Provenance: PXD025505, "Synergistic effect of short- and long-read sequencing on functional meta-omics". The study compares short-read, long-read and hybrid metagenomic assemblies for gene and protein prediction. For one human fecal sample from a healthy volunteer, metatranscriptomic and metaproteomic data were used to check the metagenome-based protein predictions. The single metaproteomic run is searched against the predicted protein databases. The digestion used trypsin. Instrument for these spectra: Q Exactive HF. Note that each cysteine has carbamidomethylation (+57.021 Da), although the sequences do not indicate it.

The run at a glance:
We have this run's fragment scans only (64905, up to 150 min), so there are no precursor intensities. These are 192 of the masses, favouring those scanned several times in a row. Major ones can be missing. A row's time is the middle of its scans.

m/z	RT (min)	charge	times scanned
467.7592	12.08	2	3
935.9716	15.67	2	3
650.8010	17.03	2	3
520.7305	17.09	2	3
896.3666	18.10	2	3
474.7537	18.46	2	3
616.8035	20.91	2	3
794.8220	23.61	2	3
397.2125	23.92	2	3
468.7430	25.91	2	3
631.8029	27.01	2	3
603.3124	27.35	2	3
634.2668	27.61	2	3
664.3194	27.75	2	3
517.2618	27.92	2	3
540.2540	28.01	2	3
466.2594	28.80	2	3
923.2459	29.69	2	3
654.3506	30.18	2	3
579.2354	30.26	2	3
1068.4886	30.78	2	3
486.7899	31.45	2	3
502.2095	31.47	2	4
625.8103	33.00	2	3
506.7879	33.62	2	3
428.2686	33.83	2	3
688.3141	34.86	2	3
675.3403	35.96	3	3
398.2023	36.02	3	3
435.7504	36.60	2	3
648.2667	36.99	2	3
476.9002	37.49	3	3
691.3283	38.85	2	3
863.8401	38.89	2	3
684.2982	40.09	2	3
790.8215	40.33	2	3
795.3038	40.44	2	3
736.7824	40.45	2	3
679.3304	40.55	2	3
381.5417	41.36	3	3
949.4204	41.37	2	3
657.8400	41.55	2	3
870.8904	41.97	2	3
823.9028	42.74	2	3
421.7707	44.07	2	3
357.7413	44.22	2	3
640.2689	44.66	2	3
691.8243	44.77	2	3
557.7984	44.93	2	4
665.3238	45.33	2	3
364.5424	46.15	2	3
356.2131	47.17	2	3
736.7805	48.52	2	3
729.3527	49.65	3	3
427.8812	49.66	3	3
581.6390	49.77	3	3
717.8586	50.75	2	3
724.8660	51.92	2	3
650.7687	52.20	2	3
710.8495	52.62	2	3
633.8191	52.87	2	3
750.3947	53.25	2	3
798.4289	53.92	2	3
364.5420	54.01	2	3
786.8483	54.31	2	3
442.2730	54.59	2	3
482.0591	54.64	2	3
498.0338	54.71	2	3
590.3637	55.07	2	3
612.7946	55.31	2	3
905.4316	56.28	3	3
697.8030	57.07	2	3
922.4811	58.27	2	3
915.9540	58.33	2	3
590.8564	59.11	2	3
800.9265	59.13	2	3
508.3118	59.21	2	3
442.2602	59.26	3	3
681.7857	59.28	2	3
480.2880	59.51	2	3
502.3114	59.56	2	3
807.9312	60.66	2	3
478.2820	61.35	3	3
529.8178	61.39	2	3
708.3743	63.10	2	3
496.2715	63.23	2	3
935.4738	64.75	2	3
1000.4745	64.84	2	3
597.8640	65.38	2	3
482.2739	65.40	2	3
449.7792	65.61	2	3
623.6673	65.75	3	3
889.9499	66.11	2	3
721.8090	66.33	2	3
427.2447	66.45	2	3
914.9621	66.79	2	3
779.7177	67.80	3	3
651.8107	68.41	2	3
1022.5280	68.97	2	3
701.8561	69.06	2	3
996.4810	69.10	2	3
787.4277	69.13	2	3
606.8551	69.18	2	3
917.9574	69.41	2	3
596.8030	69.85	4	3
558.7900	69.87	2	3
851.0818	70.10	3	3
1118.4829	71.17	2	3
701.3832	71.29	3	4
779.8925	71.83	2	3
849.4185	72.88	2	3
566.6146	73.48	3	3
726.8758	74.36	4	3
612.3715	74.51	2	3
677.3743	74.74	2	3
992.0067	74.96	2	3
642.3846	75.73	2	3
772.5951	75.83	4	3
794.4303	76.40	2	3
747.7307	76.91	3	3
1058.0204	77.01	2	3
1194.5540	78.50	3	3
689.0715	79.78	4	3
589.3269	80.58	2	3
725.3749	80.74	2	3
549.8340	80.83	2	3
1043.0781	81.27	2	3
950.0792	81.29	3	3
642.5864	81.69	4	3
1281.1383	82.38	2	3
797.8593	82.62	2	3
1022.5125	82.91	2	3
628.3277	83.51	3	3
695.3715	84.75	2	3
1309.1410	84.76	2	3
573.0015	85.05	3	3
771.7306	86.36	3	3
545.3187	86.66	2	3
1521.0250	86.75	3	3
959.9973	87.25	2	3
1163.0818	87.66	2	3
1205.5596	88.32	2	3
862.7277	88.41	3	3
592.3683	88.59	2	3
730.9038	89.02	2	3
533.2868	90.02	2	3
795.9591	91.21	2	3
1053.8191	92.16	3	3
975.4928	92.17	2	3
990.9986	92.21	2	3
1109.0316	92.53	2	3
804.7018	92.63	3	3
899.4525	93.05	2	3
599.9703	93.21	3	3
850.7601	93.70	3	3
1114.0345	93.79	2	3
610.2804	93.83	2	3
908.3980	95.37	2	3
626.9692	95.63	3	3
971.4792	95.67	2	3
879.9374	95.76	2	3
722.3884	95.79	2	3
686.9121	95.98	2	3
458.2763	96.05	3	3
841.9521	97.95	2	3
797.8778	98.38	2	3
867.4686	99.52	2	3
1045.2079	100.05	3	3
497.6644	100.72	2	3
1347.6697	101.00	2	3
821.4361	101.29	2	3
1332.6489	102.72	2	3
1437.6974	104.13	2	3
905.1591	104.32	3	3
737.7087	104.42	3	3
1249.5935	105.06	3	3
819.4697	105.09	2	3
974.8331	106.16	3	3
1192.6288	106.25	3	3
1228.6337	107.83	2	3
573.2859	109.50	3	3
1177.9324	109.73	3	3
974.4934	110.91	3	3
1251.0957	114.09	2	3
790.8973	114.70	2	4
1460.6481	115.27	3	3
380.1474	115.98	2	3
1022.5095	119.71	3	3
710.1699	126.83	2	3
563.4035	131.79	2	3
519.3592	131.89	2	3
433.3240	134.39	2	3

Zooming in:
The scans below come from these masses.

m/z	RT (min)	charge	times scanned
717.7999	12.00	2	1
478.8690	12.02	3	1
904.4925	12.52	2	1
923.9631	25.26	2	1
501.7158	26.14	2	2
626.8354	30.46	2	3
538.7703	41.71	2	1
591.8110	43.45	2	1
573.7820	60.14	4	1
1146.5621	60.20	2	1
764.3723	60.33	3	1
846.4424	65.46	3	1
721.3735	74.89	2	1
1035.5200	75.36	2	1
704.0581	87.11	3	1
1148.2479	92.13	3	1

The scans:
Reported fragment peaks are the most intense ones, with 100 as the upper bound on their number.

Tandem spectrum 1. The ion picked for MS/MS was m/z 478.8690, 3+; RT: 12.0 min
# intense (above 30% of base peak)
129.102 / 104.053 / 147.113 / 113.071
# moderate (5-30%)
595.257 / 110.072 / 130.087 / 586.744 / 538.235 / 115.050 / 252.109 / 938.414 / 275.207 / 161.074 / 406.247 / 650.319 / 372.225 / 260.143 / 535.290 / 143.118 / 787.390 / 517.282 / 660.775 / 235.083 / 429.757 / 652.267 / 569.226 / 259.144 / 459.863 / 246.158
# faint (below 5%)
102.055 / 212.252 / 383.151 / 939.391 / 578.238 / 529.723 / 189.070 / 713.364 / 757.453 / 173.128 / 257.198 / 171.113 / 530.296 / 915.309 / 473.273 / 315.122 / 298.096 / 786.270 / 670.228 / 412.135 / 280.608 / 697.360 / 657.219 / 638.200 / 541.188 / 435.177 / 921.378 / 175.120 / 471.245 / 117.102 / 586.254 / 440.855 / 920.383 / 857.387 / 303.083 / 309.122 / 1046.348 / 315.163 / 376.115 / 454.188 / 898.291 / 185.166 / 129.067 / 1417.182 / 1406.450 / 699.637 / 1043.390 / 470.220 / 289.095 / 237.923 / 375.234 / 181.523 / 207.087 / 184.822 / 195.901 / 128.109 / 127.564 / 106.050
Peptide candidates:
1) GGMNHCQDEMKK (99%)
Ion assignments: [(102.055, "imm. E"), (104.053, "imm. M"), (110.072, "imm. H"), (115.050, "b2+"), (129.102, "y1-H2O+"), (130.087, "y1-NH3+"), (147.113, "y1+"), (161.074, "int(GM-CO)"), (189.070, "int(GM)"), (252.109, "int(NH)"), (257.198, "y2-H2O+"), (259.144, "y4-H2O++"), (260.143, "int(MK)"), (275.207, "y2+"), (289.095, "int(CQ)"), (298.096, "int(HC)"), (376.115, "int(DEM)"), (383.151, "int(MNH)"), (406.247, "y3+"), (440.855, "y10+++"), (459.863, "y11+++"), (517.282, "y4-H2O+"), (529.723, "y8-NH3++"), (535.290, "y4+"), (538.235, "y8++"), (586.254, "y9-H2O++"), (586.744, "y9-NH3++"), (595.257, "y9++"), (650.319, "y5+"), (652.267, "y10-NH3++"), (657.219, "b6+"), (660.775, "y10++"), (921.378, "y7-NH3+"), (938.414, "y7+")]

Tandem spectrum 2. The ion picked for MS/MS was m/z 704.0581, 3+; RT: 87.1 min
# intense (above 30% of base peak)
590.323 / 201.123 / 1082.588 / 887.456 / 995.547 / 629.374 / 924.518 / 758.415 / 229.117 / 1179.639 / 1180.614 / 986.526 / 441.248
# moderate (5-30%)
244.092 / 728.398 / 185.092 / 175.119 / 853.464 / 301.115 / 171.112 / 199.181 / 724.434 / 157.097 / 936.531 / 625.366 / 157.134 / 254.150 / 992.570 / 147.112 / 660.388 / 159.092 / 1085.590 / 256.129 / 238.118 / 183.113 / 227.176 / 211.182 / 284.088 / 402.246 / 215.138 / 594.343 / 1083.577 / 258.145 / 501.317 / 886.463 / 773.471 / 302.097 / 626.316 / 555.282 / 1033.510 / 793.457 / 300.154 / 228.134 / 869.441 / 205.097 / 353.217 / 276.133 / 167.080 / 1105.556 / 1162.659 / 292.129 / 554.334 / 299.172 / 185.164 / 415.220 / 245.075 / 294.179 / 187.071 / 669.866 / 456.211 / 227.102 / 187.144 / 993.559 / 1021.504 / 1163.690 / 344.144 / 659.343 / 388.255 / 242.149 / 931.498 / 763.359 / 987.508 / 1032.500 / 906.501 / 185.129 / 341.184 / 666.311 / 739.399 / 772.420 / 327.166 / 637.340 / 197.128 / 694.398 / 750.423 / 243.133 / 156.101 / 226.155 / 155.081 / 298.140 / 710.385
Peptide candidates:
1) IIDSVLMPGVVVEEGAVVQR (98%)
Ion assignments: [(175.119, "y1+"), (199.181, "a2+"), (227.176, "b2+"), (402.246, "y3+"), (501.317, "y4+"), (590.323, "y17+++"), (629.374, "y6+"), (669.866, "y13++"), (758.415, "y7+"), (772.420, "b7+"), (869.441, "y8-H2O+"), (887.456, "y8+"), (986.526, "y9+"), (1085.590, "y10+")]
Likely co-fragmented peptide: DIDEYLGLETLK (2+, m/z 704.86): y1+ 147.112, b2+ 229.117, b3+ 344.144, y6+ 660.388, y7+ 773.471, y10+ 1180.614

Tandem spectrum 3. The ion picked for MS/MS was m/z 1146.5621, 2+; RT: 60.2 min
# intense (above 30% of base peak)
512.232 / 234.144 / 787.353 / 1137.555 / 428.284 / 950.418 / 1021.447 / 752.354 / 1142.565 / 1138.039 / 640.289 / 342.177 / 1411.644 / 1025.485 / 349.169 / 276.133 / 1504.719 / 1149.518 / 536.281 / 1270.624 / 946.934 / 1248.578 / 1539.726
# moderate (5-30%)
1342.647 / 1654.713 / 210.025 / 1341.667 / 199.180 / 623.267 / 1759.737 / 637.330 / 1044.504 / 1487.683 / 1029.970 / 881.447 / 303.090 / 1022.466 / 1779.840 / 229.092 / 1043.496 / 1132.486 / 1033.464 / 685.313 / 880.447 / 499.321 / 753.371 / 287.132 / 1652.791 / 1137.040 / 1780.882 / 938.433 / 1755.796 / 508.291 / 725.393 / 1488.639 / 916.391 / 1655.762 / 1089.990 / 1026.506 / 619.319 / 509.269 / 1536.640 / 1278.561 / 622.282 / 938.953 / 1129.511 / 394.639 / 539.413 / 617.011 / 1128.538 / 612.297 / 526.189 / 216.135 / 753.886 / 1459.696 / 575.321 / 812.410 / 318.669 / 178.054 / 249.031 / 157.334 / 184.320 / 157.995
Peptide candidates:
1) IIGDHTDKYVQAYFQYDSK as its M+1 isotope (99%)
Ion assignments: [(199.180, "a2+"), (216.135, "y2-H2O+"), (234.144, "y2+"), (276.133, "int(FQ)"), (349.169, "y3+"), (512.232, "y4+"), (536.281, "b5+"), (619.319, "b6-H2O+"), (622.282, "y5-H2O+"), (623.267, "y5-NH3+"), (637.330, "b6+"), (640.289, "y5+"), (752.354, "b7+"), (787.353, "y6+"), (880.447, "b8+"), (881.447, "b15-H2O++"), (938.433, "y15-NH3++"), (946.934, "y15++"), (950.418, "y7+"), (1021.447, "y8+"), (1025.485, "b9-H2O+"), (1026.506, "b9-NH3+"), (1043.496, "b9+"), (1044.504, "b9+ M+1"), (1132.486, "y9-NH3+"), (1137.040, "precursor-H2O++"), (1137.555, "precursor-NH3++"), (1142.565, "b10+"), (1149.518, "y9+"), (1248.578, "y10+"), (1270.624, "b11+"), (1341.667, "b12+"), (1411.644, "y11+"), (1487.683, "b13-NH3+"), (1504.719, "b13+"), (1539.726, "y12+"), (1755.796, "y14+"), (1779.840, "b15+")]

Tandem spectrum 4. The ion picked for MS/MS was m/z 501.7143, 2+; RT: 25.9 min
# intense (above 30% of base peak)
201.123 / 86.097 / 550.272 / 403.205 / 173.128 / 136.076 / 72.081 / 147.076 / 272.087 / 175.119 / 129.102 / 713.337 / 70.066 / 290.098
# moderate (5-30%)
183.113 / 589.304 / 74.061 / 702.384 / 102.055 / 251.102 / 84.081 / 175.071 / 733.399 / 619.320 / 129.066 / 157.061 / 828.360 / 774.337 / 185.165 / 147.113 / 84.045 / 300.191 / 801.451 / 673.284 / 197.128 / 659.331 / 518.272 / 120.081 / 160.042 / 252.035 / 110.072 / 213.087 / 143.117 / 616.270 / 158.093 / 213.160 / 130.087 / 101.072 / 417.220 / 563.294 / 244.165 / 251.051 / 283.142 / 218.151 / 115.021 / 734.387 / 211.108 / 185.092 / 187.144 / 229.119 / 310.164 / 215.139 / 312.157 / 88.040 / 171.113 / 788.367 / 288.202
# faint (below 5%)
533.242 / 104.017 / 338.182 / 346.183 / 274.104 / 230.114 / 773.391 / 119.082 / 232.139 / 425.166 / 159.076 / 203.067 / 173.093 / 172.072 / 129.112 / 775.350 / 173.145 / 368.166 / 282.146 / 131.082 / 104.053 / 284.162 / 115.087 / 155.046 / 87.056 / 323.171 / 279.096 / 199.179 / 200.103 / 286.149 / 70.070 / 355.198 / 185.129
Peptide candidates:
1) SSDYFGNGR (90%)
Ion assignments: [(87.056, "imm. N"), (88.040, "imm. D"), (120.081, "imm. F"), (129.112, "imm. R"), (136.076, "imm. Y"), (147.076, "a2+"), (157.061, "b2-H2O+"), (158.093, "y1-NH3+"), (175.071, "b2+"), (175.119, "y1+"), (232.139, "y2+"), (272.087, "b3-H2O+"), (290.098, "b3+"), (346.183, "y3+"), (403.205, "y4+"), (533.242, "y5-NH3+"), (550.272, "y5+"), (713.337, "y6+"), (828.360, "y7+")]

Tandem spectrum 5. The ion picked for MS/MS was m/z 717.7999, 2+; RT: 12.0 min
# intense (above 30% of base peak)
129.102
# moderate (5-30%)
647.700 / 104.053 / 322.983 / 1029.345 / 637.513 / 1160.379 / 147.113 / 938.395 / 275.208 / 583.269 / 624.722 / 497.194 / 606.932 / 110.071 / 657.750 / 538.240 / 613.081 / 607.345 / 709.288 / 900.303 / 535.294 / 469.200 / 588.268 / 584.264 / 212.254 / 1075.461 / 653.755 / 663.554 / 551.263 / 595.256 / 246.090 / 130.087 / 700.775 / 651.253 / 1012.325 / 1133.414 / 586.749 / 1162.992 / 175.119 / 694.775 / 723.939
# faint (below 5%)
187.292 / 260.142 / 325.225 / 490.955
Same neutral mass as scan 1, at another charge and at about the same time. The peaks in common include scan 1's y1+, y2+, y4+, y7+, y8++ and y9++.
Peptide candidates:
1) GGMNHCQDEMKK (99%)
Ion assignments: [(104.053, "imm. M"), (110.071, "imm. H"), (129.102, "y1-H2O+"), (130.087, "y1-NH3+"), (147.113, "y1+"), (246.090, "b3+"), (275.208, "y2+"), (497.194, "b5+"), (535.294, "y4+"), (538.240, "y8++"), (586.749, "y9-NH3++"), (595.256, "y9++"), (709.288, "precursor-NH3++"), (900.303, "b8+"), (938.395, "y7+"), (1012.325, "b9-NH3+"), (1029.345, "b9+"), (1075.461, "y8+"), (1160.379, "b10+")]

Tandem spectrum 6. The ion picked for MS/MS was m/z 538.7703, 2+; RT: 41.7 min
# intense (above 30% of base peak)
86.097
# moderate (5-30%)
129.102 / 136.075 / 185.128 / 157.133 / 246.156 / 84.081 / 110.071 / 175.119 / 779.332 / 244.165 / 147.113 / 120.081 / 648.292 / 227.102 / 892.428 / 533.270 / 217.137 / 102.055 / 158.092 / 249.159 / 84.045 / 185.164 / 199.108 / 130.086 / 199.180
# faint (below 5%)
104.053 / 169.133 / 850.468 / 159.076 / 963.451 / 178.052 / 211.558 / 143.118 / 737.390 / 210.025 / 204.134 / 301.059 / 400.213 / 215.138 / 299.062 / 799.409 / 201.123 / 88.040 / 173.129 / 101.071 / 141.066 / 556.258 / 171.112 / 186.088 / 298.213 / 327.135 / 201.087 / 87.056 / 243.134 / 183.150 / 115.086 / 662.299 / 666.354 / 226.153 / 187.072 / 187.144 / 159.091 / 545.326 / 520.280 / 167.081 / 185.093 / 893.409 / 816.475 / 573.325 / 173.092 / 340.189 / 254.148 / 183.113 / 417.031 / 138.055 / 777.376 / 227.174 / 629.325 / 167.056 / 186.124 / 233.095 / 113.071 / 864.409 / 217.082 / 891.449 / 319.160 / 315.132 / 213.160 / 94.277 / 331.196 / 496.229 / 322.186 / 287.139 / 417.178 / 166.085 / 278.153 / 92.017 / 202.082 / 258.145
Peptide candidates:
1) IAIMDTADAR (90%)
Ion assignments: [(86.097, "imm. L/I"), (88.040, "imm. D"), (104.053, "imm. M"), (157.133, "a2+"), (158.092, "y1-NH3+"), (159.076, "int(AD-CO)"), (173.092, "int(TA)"), (175.119, "y1+"), (185.128, "b2+"), (187.072, "int(AD)"), (217.082, "int(DT)"), (246.156, "y2+"), (298.213, "b3+"), (533.270, "y5+"), (648.292, "y6+"), (779.332, "y7+"), (892.428, "y8+"), (963.451, "y9+")]

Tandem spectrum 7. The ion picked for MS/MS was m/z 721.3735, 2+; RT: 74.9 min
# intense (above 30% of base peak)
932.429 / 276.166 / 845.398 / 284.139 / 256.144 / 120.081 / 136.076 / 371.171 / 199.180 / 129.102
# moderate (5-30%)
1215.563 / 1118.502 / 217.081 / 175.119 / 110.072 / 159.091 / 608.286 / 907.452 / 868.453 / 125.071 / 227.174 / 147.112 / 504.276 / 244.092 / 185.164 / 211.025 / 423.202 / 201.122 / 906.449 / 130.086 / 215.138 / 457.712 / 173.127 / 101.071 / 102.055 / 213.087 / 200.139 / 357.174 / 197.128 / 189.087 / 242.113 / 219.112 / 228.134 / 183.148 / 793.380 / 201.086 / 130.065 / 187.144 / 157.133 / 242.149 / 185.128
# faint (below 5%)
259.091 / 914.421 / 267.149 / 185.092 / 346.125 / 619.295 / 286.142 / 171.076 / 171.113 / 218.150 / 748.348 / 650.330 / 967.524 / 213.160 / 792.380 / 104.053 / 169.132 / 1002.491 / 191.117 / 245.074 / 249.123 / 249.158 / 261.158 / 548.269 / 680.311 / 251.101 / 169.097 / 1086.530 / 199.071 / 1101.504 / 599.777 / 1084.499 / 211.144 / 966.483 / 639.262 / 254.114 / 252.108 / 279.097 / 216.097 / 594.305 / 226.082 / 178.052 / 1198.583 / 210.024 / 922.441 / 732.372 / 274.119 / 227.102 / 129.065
Peptide candidates:
1) LLPWSPEDIDTR (99%)
Ion assignments: [(102.055, "imm. E"), (159.091, "imm. W"), (175.119, "y1+"), (199.180, "a2+"), (227.174, "b2+"), (276.166, "y2+"), (371.171, "int(PWS)"), (423.202, "y7++"), (457.712, "y8-H2O++"), (504.276, "y4+"), (599.777, "y10-NH3++"), (608.286, "y10++"), (619.295, "y5+"), (748.348, "y6+"), (845.398, "y7+"), (914.421, "y8-H2O+"), (932.429, "y8+"), (1118.502, "y9+"), (1215.563, "y10+")]

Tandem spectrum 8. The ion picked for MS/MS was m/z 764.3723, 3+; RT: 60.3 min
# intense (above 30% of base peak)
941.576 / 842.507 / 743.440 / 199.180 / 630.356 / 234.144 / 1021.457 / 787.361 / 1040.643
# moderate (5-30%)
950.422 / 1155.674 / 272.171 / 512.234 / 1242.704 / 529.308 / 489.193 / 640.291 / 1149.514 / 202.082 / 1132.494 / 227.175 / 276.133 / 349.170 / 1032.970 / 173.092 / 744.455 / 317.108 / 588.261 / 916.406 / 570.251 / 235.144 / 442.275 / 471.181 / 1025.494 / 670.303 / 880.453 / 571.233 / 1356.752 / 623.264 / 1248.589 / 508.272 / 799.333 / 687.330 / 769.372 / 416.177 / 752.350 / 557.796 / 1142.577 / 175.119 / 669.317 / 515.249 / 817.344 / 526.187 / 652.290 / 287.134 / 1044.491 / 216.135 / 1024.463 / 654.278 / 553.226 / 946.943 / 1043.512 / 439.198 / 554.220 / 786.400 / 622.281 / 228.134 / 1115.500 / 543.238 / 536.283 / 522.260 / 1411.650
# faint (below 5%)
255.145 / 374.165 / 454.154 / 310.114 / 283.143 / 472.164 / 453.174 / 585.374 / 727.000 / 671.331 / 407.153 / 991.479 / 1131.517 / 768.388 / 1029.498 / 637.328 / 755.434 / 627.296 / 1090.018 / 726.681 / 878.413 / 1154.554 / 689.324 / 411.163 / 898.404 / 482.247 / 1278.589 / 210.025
Peptide candidates:
1) IIGDHTDKYVQAYFQYDSK (99%)
Ion assignments: [(199.180, "a2+"), (216.135, "y2-H2O+"), (227.175, "b2+"), (234.144, "y2+"), (310.114, "int(GDH)"), (349.170, "y3+"), (407.153, "int(QYD)"), (411.163, "int(GDHT)"), (439.198, "int(YFQ)"), (512.234, "y4+"), (522.260, "b9++"), (536.283, "b5+"), (554.220, "int(FQYD)"), (622.281, "y5-H2O+"), (623.264, "y5-NH3+"), (637.328, "b6+"), (640.291, "y5+"), (752.350, "b7+"), (787.361, "y6+"), (878.413, "y14++"), (880.453, "b8+"), (946.943, "y15++"), (950.422, "y7+"), (1021.457, "y8+"), (1024.463, "y17-NH3++"), (1025.494, "b9-H2O+"), (1032.970, "y17++"), (1043.512, "b9+"), (1131.517, "y9-H2O+"), (1132.494, "y9-NH3+"), (1142.577, "b10+"), (1149.514, "y9+"), (1248.589, "y10+"), (1411.650, "y11+")]
Likely co-fragmented peptide: TANSDVVVITSGIPR (2+, m/z 764.92): b2+ 173.092, y1+ 175.119, y2+ 272.171, b3+ 287.134, b4+ 374.165, y4+ 442.275, b5+ 489.193, y5+ 529.308, b6+ 588.261, y6+ 630.356, b7+ 687.330, y7+ 743.440, b8+ 786.400, y8+ 842.507, y9+ 941.576, y10+ 1040.643, y11+ 1155.674, y12+ 1242.704, y13+ 1356.752

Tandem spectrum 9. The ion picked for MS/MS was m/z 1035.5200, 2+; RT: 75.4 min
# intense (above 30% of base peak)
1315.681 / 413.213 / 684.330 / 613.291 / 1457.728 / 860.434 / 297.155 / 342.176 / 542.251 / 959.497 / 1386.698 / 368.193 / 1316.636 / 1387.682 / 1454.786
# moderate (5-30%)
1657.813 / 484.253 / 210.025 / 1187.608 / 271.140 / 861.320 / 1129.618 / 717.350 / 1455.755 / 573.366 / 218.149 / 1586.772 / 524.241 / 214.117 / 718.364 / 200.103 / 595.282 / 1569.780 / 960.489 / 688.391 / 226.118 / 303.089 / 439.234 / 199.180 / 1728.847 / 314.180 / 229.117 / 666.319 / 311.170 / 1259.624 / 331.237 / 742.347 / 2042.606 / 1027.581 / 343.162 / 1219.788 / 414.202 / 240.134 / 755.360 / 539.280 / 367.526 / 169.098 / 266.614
Peptide candidates:
1) GAAAAAAEAAGADIVGDDELIAK (99%)
Ion assignments: [(200.103, "b3+"), (214.117, "int(AAA)"), (218.149, "y2+"), (229.117, "int(DI)"), (271.140, "b4+"), (314.180, "a5+"), (331.237, "y3+"), (342.176, "b5+"), (343.162, "int(AAAE)"), (413.213, "b6+"), (484.253, "b7+"), (573.366, "y5+"), (595.282, "b8-H2O+"), (613.291, "b8+"), (666.319, "b9-H2O+"), (684.330, "b9+"), (688.391, "y6+"), (755.360, "b10+"), (860.434, "y8+"), (959.497, "y9+"), (1187.608, "y11+"), (1315.681, "y13+"), (1386.698, "y14+"), (1457.728, "y15+"), (1569.780, "y16-NH3+"), (1586.772, "y16+"), (1657.813, "y17+"), (1728.847, "y18+")]

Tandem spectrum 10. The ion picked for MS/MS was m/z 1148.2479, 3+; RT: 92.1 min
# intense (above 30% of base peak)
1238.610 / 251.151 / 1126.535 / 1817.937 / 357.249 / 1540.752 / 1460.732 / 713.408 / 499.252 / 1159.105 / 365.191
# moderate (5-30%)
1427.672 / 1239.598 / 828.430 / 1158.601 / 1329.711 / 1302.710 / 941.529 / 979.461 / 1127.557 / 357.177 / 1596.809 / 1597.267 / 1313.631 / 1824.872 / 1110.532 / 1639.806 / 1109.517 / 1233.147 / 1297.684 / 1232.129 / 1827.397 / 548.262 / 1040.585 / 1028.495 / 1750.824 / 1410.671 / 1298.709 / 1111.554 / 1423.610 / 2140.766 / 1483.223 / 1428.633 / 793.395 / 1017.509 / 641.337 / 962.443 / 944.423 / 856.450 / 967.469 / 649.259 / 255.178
Peptide candidates:
1) LHNLNSNWFPEGSKPFIYQEVIDLGGEPIK as its M+1 isotope (60%)
Ion assignments: [(251.151, "b2+"), (357.249, "y3+"), (365.191, "b3+"), (713.408, "y7+"), (793.395, "b7+"), (828.430, "y8+"), (941.529, "y9+"), (962.443, "b8-NH3+"), (979.461, "b8+"), (1040.585, "y10+"), (1109.517, "b9-NH3+"), (1126.535, "b9+"), (1158.601, "y21++"), (1159.105, "y21++ M+1"), (1232.129, "y22++"), (1297.684, "y12+"), (1460.732, "y13+"), (1639.806, "b29-NH3++"), (1817.937, "y16+")]

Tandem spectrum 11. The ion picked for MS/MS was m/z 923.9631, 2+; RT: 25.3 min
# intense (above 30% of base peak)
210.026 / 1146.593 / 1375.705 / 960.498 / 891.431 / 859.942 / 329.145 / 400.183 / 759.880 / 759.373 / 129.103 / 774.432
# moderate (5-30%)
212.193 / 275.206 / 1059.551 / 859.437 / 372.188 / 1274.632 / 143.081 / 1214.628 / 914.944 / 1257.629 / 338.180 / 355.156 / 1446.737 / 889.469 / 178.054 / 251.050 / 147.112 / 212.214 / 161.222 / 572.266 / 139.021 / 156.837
Peptide candidates:
1) AAEGAATQSVADQEEIKK as its M+1 isotope (99%)
Ion assignments: [(129.103, "y1-H2O+"), (143.081, "b2+"), (147.112, "y1+"), (275.206, "y2+"), (329.145, "b4+"), (372.188, "a5+"), (400.183, "b5+"), (572.266, "b7+"), (774.432, "y6+"), (889.469, "y7+"), (914.944, "precursor-NH3++"), (960.498, "y8+"), (1059.551, "y9+"), (1146.593, "y10+"), (1257.629, "y11-NH3+"), (1375.705, "y12+"), (1446.737, "y13+")]

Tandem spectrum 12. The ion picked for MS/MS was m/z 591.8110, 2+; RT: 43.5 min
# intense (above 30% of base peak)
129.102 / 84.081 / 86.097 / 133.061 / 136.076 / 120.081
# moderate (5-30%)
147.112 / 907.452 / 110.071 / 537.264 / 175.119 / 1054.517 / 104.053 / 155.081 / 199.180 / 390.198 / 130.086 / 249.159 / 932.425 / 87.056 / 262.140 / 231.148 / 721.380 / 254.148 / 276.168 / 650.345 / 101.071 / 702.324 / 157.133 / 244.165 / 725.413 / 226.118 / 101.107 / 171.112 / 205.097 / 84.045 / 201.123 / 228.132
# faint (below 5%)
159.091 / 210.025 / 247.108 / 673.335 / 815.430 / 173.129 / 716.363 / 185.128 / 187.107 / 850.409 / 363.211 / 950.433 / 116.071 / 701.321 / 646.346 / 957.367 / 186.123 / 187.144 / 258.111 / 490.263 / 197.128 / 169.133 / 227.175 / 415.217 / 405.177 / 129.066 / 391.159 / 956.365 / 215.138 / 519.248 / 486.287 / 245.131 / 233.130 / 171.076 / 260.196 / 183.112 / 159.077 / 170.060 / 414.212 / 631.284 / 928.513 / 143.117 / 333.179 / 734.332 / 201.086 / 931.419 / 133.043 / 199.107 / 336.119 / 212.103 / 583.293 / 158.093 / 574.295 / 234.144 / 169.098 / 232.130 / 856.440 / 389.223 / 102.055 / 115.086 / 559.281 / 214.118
Peptide candidates:
1) KFGE(me)GIFGADK (60%)
Ion assignments: [(84.081, "imm. K-NH3"), (86.097, "imm. L/I"), (101.107, "a1+"), (120.081, "imm. F"), (129.102, "y1-H2O+"), (130.086, "y1-NH3+"), (147.112, "y1+"), (262.140, "y2+"), (276.168, "b2+"), (333.179, "y3+"), (390.198, "y4+"), (391.159, "int(FGAD)"), (405.177, "int(FGE(me)G)"), (519.248, "y5-H2O+"), (537.264, "y5+"), (583.293, "precursor-NH3++"), (646.346, "b6+"), (650.345, "y6+"), (907.452, "y9+"), (1054.517, "y10+")]

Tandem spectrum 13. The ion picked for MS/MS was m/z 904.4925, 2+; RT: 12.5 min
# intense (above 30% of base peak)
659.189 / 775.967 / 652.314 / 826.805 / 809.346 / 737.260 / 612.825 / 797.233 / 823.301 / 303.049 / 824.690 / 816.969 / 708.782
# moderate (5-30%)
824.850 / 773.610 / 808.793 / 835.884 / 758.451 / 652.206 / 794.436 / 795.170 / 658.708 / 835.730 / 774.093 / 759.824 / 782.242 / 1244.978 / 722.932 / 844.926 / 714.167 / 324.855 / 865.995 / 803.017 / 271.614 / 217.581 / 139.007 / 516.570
Peptide candidates:
1) WSAETPHKLQALTLGR (60%)
Ion assignments: [(758.451, "y7+"), (809.346, "b7+")]

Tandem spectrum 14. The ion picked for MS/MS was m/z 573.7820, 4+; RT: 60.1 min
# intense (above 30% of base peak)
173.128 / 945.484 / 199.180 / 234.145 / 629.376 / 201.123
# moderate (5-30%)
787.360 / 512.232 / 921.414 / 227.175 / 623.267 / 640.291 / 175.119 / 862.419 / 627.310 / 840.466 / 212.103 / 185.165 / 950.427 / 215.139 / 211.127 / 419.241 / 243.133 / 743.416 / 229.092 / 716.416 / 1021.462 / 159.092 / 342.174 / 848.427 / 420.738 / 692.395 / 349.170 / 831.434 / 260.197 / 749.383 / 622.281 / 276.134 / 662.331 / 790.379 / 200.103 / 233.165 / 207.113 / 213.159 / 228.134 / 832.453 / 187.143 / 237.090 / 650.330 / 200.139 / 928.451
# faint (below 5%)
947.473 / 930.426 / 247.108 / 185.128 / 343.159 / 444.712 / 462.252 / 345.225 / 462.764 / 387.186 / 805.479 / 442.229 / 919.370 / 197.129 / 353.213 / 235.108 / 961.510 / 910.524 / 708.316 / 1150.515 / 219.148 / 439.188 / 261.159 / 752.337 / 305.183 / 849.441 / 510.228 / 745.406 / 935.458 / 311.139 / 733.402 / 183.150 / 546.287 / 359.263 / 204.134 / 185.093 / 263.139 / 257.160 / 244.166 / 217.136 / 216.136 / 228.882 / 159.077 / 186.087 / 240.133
Peptide candidates:
1) IIGDHTDKYVQAYFQYDSK as its M+1 isotope (85%)
Ion assignments: [(199.180, "a2+"), (216.136, "y2-H2O+"), (227.175, "b2+"), (234.145, "y2+"), (349.170, "y3+"), (512.232, "y4+"), (622.281, "y5-H2O+"), (623.267, "y5-NH3+"), (627.310, "b11-NH3++"), (640.291, "y5+"), (662.331, "b12-H2O++"), (787.360, "y6+"), (950.427, "y7+"), (1021.462, "y8+")]

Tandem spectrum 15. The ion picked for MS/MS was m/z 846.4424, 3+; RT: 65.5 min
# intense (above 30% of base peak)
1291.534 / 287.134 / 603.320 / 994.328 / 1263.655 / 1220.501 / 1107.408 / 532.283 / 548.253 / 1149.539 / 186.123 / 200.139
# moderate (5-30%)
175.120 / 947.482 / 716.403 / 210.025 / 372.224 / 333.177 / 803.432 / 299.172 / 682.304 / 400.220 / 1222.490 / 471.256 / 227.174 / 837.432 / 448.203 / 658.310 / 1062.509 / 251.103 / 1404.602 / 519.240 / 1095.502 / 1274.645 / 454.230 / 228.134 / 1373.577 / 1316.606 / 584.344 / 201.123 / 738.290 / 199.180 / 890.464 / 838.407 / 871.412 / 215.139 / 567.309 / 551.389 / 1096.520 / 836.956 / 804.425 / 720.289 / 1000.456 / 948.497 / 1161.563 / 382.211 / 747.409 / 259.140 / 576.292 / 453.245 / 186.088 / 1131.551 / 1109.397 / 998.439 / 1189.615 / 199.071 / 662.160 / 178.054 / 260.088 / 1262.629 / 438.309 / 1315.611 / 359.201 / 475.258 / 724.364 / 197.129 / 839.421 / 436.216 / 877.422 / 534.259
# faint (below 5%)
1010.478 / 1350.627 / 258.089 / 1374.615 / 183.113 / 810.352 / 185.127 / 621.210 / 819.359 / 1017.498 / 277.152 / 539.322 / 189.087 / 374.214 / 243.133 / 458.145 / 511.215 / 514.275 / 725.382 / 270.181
Peptide candidates:
1) DTDGSYVVKPVIISDGSSIAGTAQR as its M+1 isotope (99%)
Ion assignments: [(175.120, "y1+"), (189.087, "a2+"), (199.071, "b2-H2O+"), (260.088, "int(DGS)"), (374.214, "y3+"), (438.309, "int(KPVI)"), (458.145, "b5-H2O+"), (475.258, "y4+"), (514.275, "y5-H2O+"), (532.283, "y5+"), (603.320, "y6+"), (621.210, "b6-H2O+"), (716.403, "y7+"), (720.289, "b7-H2O+"), (738.290, "b7+"), (803.432, "y8+"), (819.359, "b8-H2O+"), (890.464, "y9+"), (947.482, "y10+"), (1062.509, "b10+"), (1131.551, "y12-H2O+"), (1149.539, "y12+"), (1161.563, "b11+"), (1262.629, "y13+"), (1274.645, "b12+")]

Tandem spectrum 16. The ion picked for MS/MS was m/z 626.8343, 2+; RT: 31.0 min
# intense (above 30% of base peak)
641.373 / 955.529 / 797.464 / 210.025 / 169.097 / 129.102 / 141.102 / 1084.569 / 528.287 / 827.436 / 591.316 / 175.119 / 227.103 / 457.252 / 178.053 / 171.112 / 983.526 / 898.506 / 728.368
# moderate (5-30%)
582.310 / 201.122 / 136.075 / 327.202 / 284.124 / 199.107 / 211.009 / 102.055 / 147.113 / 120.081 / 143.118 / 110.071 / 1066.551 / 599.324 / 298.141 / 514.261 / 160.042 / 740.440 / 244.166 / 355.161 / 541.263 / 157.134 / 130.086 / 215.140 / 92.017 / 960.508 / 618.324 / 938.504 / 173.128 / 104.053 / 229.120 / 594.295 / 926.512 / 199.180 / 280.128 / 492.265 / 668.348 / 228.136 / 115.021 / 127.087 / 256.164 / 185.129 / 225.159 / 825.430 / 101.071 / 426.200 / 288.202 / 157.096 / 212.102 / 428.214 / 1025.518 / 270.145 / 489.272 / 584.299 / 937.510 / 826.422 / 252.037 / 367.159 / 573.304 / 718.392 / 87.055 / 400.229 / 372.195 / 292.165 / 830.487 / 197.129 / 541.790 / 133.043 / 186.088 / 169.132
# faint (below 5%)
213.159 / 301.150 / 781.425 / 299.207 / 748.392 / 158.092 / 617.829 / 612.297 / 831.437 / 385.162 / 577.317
Peptide candidates:
1) APEGTGVIAGGPAR (99%)
Ion assignments: [(102.055, "imm. E"), (129.102, "int(GV-CO)"), (141.102, "a2+"), (157.096, "int(GV)"), (157.134, "int(IA-CO)"), (158.092, "y1-NH3+"), (169.097, "b2+"), (175.119, "y1+"), (185.129, "int(IA)"), (186.088, "int(AGG)"), (199.107, "int(PE-CO)"), (212.102, "int(GGP)"), (213.159, "int(VI)"), (227.103, "int(PE)"), (270.145, "a3+"), (280.128, "b3-H2O+"), (284.124, "int(PEG)"), (298.141, "b3+"), (355.161, "b4+"), (400.229, "y4+"), (457.252, "y5+"), (528.287, "y6+"), (541.263, "int(PEGTGV)"), (582.310, "y13-H2O++"), (584.299, "a7+"), (591.316, "y13++"), (612.297, "b7+"), (617.829, "precursor-H2O++"), (618.324, "precursor-NH3++"), (641.373, "y7+"), (740.440, "y8+"), (797.464, "y9+"), (898.506, "y10+"), (937.510, "y11-H2O+"), (938.504, "y11-NH3+"), (955.529, "y11+"), (1066.551, "y12-H2O+"), (1084.569, "y12+")]

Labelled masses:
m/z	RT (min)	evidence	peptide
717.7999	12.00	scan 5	GGMNHCQDEMKK
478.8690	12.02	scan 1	GGMNHCQDEMKK
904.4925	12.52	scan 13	WSAETPHKLQALTLGR (uncertain)
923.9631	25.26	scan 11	AAEGAATQSVADQEEIKK as its M+1 isotope
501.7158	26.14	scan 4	SSDYFGNGR
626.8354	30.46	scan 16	APEGTGVIAGGPAR
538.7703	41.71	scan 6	IAIMDTADAR
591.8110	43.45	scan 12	KFGE(me)GIFGADK (uncertain)
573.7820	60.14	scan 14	IIGDHTDKYVQAYFQYDSK as its M+1 isotope
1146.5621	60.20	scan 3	IIGDHTDKYVQAYFQYDSK as its M+1 isotope
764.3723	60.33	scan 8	IIGDHTDKYVQAYFQYDSK
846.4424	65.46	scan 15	DTDGSYVVKPVIISDGSSIAGTAQR as its M+1 isotope
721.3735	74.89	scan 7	LLPWSPEDIDTR
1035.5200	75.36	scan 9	GAAAAAAEAAGADIVGDDELIAK
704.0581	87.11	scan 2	IIDSVLMPGVVVEEGAVVQR
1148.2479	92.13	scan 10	LHNLNSNWFPEGSKPFIYQEVIDLGGEPIK as its M+1 isotope (uncertain)